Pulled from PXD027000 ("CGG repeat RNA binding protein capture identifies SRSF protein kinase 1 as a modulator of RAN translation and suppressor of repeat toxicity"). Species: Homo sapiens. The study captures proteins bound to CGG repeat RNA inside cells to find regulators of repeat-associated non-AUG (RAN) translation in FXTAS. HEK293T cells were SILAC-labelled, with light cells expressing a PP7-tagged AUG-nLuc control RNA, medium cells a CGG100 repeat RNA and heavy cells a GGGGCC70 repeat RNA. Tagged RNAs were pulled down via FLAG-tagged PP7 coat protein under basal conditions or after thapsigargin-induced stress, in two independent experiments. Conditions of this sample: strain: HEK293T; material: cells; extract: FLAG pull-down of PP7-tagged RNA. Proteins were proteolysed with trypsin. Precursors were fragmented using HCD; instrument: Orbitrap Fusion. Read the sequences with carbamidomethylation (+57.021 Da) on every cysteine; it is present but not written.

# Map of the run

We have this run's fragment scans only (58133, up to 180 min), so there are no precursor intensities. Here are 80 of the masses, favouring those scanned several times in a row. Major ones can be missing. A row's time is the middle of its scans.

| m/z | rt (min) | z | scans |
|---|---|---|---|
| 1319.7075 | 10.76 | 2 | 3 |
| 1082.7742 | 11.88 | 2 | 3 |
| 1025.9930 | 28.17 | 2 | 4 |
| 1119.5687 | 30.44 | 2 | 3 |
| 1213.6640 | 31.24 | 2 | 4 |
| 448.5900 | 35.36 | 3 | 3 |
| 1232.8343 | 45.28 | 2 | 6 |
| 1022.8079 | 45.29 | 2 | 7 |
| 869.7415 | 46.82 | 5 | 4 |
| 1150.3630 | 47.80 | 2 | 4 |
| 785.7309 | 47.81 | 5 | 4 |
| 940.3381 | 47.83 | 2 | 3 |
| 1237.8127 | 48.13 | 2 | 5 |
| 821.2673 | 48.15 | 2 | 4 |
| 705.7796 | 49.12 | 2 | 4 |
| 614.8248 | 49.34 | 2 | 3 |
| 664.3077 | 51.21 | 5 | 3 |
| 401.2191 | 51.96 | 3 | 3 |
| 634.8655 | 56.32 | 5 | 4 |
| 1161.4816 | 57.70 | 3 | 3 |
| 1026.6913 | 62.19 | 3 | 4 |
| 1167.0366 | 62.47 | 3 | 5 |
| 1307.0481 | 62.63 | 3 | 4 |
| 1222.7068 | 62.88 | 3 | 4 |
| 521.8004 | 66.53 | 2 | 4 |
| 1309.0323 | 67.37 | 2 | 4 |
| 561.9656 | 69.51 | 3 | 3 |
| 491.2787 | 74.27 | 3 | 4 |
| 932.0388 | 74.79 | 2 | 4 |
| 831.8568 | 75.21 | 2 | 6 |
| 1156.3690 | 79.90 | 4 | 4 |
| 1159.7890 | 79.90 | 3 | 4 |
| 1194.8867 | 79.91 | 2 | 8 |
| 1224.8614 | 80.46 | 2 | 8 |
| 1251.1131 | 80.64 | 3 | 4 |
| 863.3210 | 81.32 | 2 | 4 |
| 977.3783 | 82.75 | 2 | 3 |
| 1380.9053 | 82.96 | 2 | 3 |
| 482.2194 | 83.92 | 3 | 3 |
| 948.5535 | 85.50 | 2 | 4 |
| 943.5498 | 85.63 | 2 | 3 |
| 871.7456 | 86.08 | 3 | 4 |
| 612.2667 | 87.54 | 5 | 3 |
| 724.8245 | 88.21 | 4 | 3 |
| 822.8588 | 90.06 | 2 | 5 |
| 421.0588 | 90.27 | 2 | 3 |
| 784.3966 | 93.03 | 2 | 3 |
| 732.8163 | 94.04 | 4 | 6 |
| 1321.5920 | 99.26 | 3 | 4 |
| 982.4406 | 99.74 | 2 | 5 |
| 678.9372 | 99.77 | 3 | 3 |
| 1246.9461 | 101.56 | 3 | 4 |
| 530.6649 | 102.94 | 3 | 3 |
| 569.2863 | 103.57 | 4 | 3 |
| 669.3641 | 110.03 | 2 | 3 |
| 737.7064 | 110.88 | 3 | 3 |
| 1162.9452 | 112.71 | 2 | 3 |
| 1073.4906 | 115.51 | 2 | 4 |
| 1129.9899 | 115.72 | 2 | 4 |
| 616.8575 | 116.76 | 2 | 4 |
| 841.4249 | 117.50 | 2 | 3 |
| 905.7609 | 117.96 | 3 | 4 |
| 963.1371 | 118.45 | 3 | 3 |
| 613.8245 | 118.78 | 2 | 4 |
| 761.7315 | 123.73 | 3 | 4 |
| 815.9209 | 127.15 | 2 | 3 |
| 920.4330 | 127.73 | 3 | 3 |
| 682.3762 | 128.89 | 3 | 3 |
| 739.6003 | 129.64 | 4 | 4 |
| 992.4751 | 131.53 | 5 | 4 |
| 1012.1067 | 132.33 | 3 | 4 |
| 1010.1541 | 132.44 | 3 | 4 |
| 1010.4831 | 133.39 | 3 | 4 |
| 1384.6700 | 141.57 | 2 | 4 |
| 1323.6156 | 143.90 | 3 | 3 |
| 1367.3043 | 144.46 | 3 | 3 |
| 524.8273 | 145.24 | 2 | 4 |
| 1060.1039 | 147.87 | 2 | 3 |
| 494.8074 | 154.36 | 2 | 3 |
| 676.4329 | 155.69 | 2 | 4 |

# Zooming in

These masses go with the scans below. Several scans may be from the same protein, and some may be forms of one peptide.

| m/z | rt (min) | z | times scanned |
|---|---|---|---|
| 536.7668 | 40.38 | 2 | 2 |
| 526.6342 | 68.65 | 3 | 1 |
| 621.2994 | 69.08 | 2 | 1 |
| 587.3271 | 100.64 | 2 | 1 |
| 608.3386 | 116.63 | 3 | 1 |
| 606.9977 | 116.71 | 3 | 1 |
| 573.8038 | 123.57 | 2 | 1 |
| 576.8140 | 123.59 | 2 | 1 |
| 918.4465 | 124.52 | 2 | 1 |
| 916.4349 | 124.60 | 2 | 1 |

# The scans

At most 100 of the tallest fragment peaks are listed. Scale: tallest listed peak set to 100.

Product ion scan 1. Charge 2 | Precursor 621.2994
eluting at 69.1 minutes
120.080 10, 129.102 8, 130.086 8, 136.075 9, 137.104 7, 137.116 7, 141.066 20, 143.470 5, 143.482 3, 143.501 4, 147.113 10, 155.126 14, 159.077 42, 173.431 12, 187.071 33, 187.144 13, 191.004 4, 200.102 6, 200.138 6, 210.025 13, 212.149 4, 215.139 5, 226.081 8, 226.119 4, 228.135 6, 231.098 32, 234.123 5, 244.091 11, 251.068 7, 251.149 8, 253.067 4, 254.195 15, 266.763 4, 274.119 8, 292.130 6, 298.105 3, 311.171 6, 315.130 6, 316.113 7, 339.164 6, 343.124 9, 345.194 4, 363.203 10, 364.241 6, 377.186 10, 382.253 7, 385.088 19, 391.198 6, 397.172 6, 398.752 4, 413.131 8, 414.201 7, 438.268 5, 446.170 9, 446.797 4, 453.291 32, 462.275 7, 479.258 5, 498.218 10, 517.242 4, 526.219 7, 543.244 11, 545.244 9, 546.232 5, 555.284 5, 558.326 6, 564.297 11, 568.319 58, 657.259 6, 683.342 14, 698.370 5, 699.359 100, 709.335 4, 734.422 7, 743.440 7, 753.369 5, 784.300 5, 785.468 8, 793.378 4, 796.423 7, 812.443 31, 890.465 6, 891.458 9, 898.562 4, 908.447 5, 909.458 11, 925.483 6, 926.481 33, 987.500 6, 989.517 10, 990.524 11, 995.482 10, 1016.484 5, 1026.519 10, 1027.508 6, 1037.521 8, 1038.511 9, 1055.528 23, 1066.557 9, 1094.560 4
Annotated peaks: 155.126 [y1 +K(+8)] | 254.195 [y2 +V] | 382.253 [y3 +Q] | 453.291 [y4 +A] | 568.319 [y5 +D] | 699.359 [y6 +M] | 812.443 [y7 +L] | 926.481 [y8 +N] | 1055.528 [y9 +E] | 187.071 [b2 +GE] | 316.113 [b3 +E] | 543.244 [b5 +NL] | 137.116 [y1-H2O] | 364.241 [y3-H2O] | 909.458 [y8-NH3] | 1037.521 [y9-H2O] | 1038.511 [y9-NH3] | 298.105 [b3-H2O] | 413.131 [b4-NH3] | 526.219 [b5-NH3] | 657.259 [b6-NH3] | 159.077 [a2] | 200.102 [int(AQ)] | 200.138 [int(NL-CO)] | 226.081 [int(EN-H2O)] | 228.135 [int(NL)] | 244.091 [int(EN)] | 315.130 [int(DAQ)] | 414.201 [int(DAQV)] | 446.170 [int(MDAQ)]
Candidate sequences: {"GEENLMDAQVK(+8)": "99%"}
From: T-complex protein 1 subunit theta (CCT8, P50990)

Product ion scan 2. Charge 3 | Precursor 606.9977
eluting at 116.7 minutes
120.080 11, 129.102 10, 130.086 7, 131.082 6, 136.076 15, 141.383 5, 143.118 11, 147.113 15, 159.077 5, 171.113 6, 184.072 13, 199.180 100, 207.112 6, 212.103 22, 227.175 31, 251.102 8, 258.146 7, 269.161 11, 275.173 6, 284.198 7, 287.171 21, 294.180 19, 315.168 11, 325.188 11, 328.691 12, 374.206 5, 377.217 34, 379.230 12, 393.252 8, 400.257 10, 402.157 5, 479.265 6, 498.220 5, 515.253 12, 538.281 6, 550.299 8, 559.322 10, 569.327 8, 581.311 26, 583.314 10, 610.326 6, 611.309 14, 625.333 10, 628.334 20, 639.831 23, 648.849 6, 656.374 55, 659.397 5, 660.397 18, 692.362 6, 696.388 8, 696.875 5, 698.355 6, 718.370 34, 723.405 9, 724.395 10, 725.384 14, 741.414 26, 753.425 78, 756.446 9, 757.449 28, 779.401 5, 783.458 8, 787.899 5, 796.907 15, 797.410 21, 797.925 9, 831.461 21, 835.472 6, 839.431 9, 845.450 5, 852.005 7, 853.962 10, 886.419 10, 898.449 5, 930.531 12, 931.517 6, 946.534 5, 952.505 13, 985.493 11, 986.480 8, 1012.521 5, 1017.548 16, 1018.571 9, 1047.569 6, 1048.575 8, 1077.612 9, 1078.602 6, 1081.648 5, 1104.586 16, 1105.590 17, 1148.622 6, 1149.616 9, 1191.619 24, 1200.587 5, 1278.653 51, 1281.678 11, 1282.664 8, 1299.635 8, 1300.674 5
Annotated peaks: 147.113 [y1 +K] | 294.180 [y2 +F] | 393.252 [y3 +V] | 581.311 [y5 +GM] | 718.370 [y6 +H] | 831.461 [y7 +L] | 930.531 [y8 +V] | 1017.548 [y9 +S] | 1104.586 [y10 +S] | 1191.619 [y11 +S] | 1278.653 [y12 +S] | 639.831 [y12^2] | 796.907 [y16^2] | 227.175 [b2 +IL] | 284.198 [b3 +G] | 129.102 [y1-H2O] | 130.086 [y1-NH3] | 787.899 [y16-H2O^2] | 199.180 [a2] | 258.146 [int(LGS)] | 315.168 [int(LGSG)] | 120.080 [imm F] | 797.410 [y16^2 13C] | 1105.590 [y10 13C]
Candidate sequences: {"ILGSGISSSSVLHGMVFK": "99%"}
From: T-complex protein 1 subunit theta (CCT8, P50990)

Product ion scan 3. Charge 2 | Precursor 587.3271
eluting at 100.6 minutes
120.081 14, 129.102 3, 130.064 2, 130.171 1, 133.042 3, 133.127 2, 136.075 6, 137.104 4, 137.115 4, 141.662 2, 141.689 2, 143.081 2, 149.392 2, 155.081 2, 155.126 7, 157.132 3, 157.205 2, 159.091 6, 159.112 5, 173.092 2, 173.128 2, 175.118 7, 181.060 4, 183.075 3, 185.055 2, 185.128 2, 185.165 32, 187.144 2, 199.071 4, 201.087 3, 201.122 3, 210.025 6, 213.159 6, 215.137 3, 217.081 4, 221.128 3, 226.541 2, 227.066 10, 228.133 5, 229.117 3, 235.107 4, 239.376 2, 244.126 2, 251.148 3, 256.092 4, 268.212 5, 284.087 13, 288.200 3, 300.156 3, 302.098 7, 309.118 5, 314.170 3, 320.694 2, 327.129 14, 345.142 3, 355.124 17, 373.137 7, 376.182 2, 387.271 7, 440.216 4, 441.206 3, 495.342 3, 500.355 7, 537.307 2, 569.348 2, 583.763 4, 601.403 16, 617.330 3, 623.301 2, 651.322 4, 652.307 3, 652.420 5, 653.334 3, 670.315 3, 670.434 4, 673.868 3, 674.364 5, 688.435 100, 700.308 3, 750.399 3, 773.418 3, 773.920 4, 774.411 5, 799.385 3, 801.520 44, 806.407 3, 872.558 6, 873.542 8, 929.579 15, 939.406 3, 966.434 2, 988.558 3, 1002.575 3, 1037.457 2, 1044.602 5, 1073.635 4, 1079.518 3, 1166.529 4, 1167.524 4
Annotated peaks: 175.118 [y1 +R] | 288.200 [y2 +L] | 387.271 [y3 +V] | 500.355 [y4 +I] | 601.403 [y5 +T] | 688.435 [y6 +S] | 801.520 [y7 +I] | 872.558 [y8 +A] | 929.579 [y9 +G] | 1044.602 [y10 +D] | 302.098 [b3 +EDG] | 373.137 [b4 +A] | 227.066 [b2-H2O] | 284.087 [b3-H2O] | 355.124 [b4-H2O] | 217.081 [a2] | 345.142 [a4] | 157.132 [int(AI-CO)] | 173.128 [int(IS-CO)] | 185.128 [int(AI)] | 185.165 [int(IV-CO)] | 187.144 [int(TI-CO)] | 201.122 [int(IS)] | 213.159 [int(IV)] | 215.137 [int(TI)]
Candidate sequences: {"EDGAISTIVLR": "99%"}
From: T-complex protein 1 subunit theta (CCT8, P50990)

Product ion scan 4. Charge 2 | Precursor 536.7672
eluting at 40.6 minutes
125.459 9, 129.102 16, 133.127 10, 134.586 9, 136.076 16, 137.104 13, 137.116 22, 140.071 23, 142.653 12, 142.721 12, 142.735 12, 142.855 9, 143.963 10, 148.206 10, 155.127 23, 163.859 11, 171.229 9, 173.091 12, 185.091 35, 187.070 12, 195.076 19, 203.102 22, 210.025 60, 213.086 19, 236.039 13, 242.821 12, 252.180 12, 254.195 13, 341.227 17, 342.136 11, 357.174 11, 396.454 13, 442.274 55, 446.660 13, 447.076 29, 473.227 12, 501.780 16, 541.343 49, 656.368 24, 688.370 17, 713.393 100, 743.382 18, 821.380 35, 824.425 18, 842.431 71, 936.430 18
Annotated peaks: 155.127 [y1 +K(+8)] | 254.195 [y2 +V] | 341.227 [y3 +S] | 442.274 [y4 +T] | 541.343 [y5 +V] | 656.368 [y6 +D] | 713.393 [y7 +G] | 842.431 [y8 +E] | 137.116 [y1-H2O] | 824.425 [y8-H2O] | 213.086 [b2-H2O] | 203.102 [a2] | 187.070 [int(EG)]
Candidate sequences: {"ETEGDVTSVK(+8)": "99%"}
From: T-complex protein 1 subunit theta (CCT8, P50990)

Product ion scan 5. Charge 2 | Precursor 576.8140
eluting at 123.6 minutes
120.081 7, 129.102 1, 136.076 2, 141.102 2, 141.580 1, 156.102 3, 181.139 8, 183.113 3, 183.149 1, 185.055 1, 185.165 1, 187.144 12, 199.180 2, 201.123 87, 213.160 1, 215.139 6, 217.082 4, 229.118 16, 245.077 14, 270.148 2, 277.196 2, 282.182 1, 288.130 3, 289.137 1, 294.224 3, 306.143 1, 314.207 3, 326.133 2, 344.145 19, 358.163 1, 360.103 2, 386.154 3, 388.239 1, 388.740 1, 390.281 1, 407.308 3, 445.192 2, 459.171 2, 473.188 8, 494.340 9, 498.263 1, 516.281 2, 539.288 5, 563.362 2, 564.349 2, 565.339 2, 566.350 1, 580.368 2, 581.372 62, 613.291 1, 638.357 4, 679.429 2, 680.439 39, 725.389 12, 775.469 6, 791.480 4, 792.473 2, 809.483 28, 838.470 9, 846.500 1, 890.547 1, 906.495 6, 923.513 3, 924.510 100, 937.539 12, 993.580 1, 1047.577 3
Annotated peaks: 181.139 [y1 +R(+6)] | 294.224 [y2 +L] | 407.308 [y3 +L] | 494.340 [y4 +S] | 581.372 [y5 +S] | 680.439 [y6 +V] | 809.483 [y7 +E] | 924.510 [y8 +D] | 229.118 [b2 +DI] | 344.145 [b3 +D] | 473.188 [b4 +E] | 277.196 [y2-NH3] | 390.281 [y3-NH3] | 563.362 [y5-H2O] | 564.349 [y5-NH3] | 282.182 [y5-H2O^2] | 791.480 [y7-H2O] | 906.495 [y8-H2O] | 326.133 [b3-H2O] | 201.123 [a2] | 445.192 [a4] | 217.082 [int(DE-CO)] | 245.077 [int(DE)] | 314.207 [int(SLL)] | 358.163 [int(IDE)]
Candidate sequences: {"DIDEVSSLLR(+6)": "99%"}
From: T-complex protein 1 subunit theta (CCT8, P50990)

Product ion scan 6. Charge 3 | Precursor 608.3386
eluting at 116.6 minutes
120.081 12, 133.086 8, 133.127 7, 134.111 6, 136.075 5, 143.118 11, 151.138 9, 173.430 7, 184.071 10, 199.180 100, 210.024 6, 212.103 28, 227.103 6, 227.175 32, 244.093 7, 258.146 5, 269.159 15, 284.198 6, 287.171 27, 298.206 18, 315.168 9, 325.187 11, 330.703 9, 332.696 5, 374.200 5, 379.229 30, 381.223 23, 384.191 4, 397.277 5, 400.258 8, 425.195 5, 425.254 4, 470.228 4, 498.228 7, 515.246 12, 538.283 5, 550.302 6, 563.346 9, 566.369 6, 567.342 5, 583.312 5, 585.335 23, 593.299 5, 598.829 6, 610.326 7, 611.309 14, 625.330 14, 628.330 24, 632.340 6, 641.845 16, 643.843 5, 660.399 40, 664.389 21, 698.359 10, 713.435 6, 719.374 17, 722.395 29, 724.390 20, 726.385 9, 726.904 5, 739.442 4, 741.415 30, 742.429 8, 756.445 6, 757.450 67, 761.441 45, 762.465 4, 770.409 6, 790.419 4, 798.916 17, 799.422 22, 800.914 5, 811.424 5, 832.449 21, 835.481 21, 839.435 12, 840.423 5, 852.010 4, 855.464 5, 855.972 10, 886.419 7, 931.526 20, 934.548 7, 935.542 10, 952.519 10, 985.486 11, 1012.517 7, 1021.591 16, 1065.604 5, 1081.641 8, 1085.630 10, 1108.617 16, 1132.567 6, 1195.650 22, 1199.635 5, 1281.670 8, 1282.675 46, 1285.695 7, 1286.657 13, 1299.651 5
Relative to scan 2, the neutral mass is about 4.02 Da heavier. Shared peaks include that scan's b2 and b3. Moved by the same mass: that scan's y1 to 151.138, y2 to 298.206, y3 to 397.277, y5 to 585.335, y6 to 722.395.
Annotated peaks: 151.138 [y1 +K(+4)] | 298.206 [y2 +F] | 397.277 [y3 +V] | 585.335 [y5 +GM] | 722.395 [y6 +H] | 835.481 [y7 +L] | 934.548 [y8 +V] | 1021.591 [y9 +S] | 1108.617 [y10 +S] | 1195.650 [y11 +S] | 1282.675 [y12 +S] | 641.845 [y12^2] | 726.904 [y14^2 +GI] | 770.409 [y15^2 +S] | 798.916 [y16^2 +G] | 855.464 [y17^2 +L] | 227.175 [b2 +IL] | 284.198 [b3 +G] | 133.127 [y1-H2O] | 134.111 [y1-NH3] | 790.419 [y16-NH3^2] | 199.180 [a2] | 258.146 [int(LGS)] | 315.168 [int(LGSG)] | 425.195 [int(HGMV)] | 120.081 [imm F] | 799.422 [y16^2 13C] | 855.972 [y17^2 13C]
Candidate sequences: {"ILGSGISSSSVLHGMVFK(+4)": "99%"}
From: T-complex protein 1 subunit theta (CCT8, P50990)

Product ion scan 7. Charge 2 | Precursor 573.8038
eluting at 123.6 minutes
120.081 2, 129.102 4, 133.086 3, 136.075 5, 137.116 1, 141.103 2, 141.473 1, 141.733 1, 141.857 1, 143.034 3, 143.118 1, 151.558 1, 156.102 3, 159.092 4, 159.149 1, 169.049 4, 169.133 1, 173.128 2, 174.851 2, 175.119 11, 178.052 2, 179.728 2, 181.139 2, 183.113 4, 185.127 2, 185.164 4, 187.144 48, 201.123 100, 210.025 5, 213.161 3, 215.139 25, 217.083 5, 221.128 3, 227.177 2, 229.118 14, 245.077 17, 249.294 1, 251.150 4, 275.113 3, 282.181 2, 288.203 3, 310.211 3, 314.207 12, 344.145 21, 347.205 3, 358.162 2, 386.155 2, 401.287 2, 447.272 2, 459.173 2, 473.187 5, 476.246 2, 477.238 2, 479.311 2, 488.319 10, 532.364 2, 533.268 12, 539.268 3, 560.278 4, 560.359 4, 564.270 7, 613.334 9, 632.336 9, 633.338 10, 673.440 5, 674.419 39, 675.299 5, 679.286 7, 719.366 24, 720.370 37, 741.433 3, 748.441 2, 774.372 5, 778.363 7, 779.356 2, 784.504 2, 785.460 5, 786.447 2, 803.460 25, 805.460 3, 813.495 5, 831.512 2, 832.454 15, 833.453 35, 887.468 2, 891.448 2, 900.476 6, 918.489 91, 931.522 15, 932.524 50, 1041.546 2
Relative to scan 5, this peptide measures about 6.02 Da lighter. Recurring here: scan 5's b2, b3 and b4. Shifted by that mass: scan 5's y1 to 175.119, y2 to 288.203, y3 to 401.287, y4 to 488.319, y6 to 674.419.
Annotated peaks: 175.119 [y1 +R] | 288.203 [y2 +L] | 401.287 [y3 +L] | 488.319 [y4 +S] | 674.419 [y6 +VS] | 803.460 [y7 +E] | 918.489 [y8 +D] | 229.118 [b2 +DI] | 344.145 [b3 +D] | 473.187 [b4 +E] | 900.476 [y8-H2O] | 201.123 [a2] | 217.083 [int(DE-CO)] | 227.177 [int(LL)] | 245.077 [int(DE)] | 314.207 [int(SLL)] | 358.162 [int(IDE)]
Candidate sequences: {"DIDEVSSLLR": "99%"}
From: T-complex protein 1 subunit theta (CCT8, P50990)

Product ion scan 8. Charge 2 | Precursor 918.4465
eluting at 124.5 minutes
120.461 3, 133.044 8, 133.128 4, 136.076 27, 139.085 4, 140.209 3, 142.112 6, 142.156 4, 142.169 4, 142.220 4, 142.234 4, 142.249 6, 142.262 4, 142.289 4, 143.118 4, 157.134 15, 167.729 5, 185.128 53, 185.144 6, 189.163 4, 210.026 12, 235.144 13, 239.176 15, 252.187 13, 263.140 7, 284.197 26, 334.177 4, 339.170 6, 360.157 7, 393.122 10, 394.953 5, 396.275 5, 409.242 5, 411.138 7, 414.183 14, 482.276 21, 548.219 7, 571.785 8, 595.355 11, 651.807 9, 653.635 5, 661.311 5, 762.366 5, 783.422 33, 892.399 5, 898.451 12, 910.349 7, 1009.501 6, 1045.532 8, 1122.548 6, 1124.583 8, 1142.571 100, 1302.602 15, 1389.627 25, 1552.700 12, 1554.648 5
Annotated peaks: 252.187 [y2 +TK(+4)] | 482.276 [y4 +TE] | 595.355 [y5 +I] | 783.422 [y7 +GM] | 898.451 [y8 +D] | 1142.571 [y10 +PF] | 571.785 [y10^2] | 1302.602 [y11 +C] | 651.807 [y11^2] | 1389.627 [y12 +S] | 1552.700 [y13 +Y] | 185.128 [b2 +IA] | 284.197 [b3 +V] | 133.128 [y1-H2O] | 157.134 [a2] | 235.144 [int(VY-CO)] | 263.140 [int(VY)] | 334.177 [int(AVY)] | 360.157 [int(PFD)] | 548.219 [int(PFDGM)] | 133.044 [imm C(cam)] | 136.076 [imm Y]
Candidate sequences: {"IAVYSCPFDGMITETK(+4)": "99%"}
From: T-complex protein 1 subunit theta (CCT8, P50990)

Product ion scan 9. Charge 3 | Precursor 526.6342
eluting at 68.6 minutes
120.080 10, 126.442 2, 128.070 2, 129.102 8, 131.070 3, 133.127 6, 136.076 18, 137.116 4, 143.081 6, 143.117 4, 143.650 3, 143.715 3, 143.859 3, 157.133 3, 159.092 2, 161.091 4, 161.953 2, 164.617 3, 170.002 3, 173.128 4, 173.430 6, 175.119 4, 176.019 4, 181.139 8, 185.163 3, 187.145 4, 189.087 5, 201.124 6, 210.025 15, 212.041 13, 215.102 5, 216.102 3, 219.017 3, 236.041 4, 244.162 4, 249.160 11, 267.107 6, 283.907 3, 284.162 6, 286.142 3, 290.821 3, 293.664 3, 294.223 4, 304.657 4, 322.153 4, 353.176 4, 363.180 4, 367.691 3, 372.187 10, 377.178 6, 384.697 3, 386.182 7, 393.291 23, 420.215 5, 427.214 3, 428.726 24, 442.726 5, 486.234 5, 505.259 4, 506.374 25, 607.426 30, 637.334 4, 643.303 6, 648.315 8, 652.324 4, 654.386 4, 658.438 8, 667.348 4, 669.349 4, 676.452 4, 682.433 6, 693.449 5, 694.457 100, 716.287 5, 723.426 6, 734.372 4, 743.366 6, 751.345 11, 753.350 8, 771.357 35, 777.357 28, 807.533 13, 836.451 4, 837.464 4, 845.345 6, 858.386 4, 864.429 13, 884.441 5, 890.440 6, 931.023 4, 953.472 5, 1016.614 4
Annotated peaks: 181.139 [y1 +R(+6)] | 294.223 [y2 +L] | 393.291 [y3 +V] | 506.374 [y4 +I] | 607.426 [y5 +T] | 694.457 [y6 +S] | 807.533 [y7 +I] | 267.107 [b2 +HE] | 643.303 [b5 +K(+4)ED] | 322.153 [b5^2] | 771.357 [b7 +GA] | 386.182 [b7^2] | 884.441 [b8 +I] | 442.726 [b8^2] | 486.234 [b9^2 +S] | 676.452 [y6-H2O] | 753.350 [b7-H2O] | 377.178 [b7-H2O^2] | 953.472 [b9-H2O] | 743.366 [a7] | 161.091 [int(ST-CO)] | 173.128 [int(IS-CO)] | 189.087 [int(ST)] | 201.124 [int(IS)]
Candidate sequences: {"HEK(+4)EDGAISTIVLR(+6)": "99%"}
From: T-complex protein 1 subunit theta (CCT8, P50990)

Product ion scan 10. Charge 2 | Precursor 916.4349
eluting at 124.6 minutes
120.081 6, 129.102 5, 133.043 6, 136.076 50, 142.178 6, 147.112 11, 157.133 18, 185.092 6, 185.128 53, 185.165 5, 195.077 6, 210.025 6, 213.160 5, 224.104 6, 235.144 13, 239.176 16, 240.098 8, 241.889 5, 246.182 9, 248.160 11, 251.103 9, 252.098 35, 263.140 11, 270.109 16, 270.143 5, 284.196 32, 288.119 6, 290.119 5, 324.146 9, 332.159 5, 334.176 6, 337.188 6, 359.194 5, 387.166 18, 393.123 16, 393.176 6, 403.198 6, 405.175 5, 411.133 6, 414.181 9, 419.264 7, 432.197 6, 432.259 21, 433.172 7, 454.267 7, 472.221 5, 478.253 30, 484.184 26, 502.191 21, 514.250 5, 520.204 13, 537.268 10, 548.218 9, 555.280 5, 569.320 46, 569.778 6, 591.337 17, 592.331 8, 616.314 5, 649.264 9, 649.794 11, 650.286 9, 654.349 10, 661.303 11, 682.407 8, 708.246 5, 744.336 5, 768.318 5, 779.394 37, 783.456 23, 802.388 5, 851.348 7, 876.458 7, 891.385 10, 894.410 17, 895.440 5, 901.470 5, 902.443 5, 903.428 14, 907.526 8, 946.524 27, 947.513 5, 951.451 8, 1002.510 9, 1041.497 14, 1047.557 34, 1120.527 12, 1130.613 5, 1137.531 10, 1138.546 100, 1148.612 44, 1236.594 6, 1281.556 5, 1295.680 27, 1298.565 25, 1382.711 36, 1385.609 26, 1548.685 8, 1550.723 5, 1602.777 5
Relative to scan 8, this peptide measures about 4.02 Da lighter. The peaks in common include that scan's b2 and b3. Shifted by that mass: that scan's y2 to 248.160, y4 to 478.253, y5 to 591.337, y7 to 779.394, y8 to 894.410.
Annotated peaks: 147.112 [y1 +K] | 248.160 [y2 +T] | 478.253 [y4 +TE] | 591.337 [y5 +I] | 779.394 [y7 +GM] | 894.410 [y8 +D] | 1041.497 [y9 +F] | 1138.546 [y10 +P] | 569.778 [y10^2] | 1298.565 [y11 +C] | 649.794 [y11^2] | 1385.609 [y12 +S] | 1548.685 [y13 +Y] | 185.128 [b2 +IA] | 284.196 [b3 +V] | 129.102 [y1-H2O] | 359.194 [y3-H2O] | 1120.527 [y10-H2O] | 1281.556 [y11-NH3] | 157.133 [a2] | 334.176 [int(AVY)] | 393.123 [int(YSC-H2O)] | 403.198 [int(GMIT)] | 411.133 [int(YSC)] | 548.218 [int(PFDGM)] | 661.303 [int(PFDGMI)] | 120.081 [imm F] | 133.043 [imm C(cam)] | 136.076 [imm Y]
Candidate sequences: {"IAVYSCPFDGMITETK": "99%"}
From: T-complex protein 1 subunit theta (CCT8, P50990)

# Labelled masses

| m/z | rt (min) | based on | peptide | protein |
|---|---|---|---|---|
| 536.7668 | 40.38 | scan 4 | ETEGDVTSVK(+8) | CCT8 |
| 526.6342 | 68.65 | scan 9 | HEK(+4)EDGAISTIVLR(+6) | CCT8 |
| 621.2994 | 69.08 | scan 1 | GEENLMDAQVK(+8) | CCT8 |
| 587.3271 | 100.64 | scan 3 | EDGAISTIVLR | CCT8 |
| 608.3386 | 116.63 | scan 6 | ILGSGISSSSVLHGMVFK(+4) | CCT8 |
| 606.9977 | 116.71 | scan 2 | ILGSGISSSSVLHGMVFK | CCT8 |
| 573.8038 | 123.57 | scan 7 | DIDEVSSLLR | CCT8 |
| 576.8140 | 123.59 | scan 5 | DIDEVSSLLR(+6) | CCT8 |
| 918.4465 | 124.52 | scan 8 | IAVYSCPFDGMITETK(+4) | CCT8 |
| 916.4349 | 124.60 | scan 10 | IAVYSCPFDGMITETK | CCT8 |

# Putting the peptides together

- Scans 1, 2, 3, 4, 5, 6, 7, 8, 9 and 10: 7 peptides of T-complex protein 1 subunit theta (CCT8, P50990). These scans cover residues 156-165, 207-224, 226-235, 239-254, 271-281 and 365-378 of its 548 residues.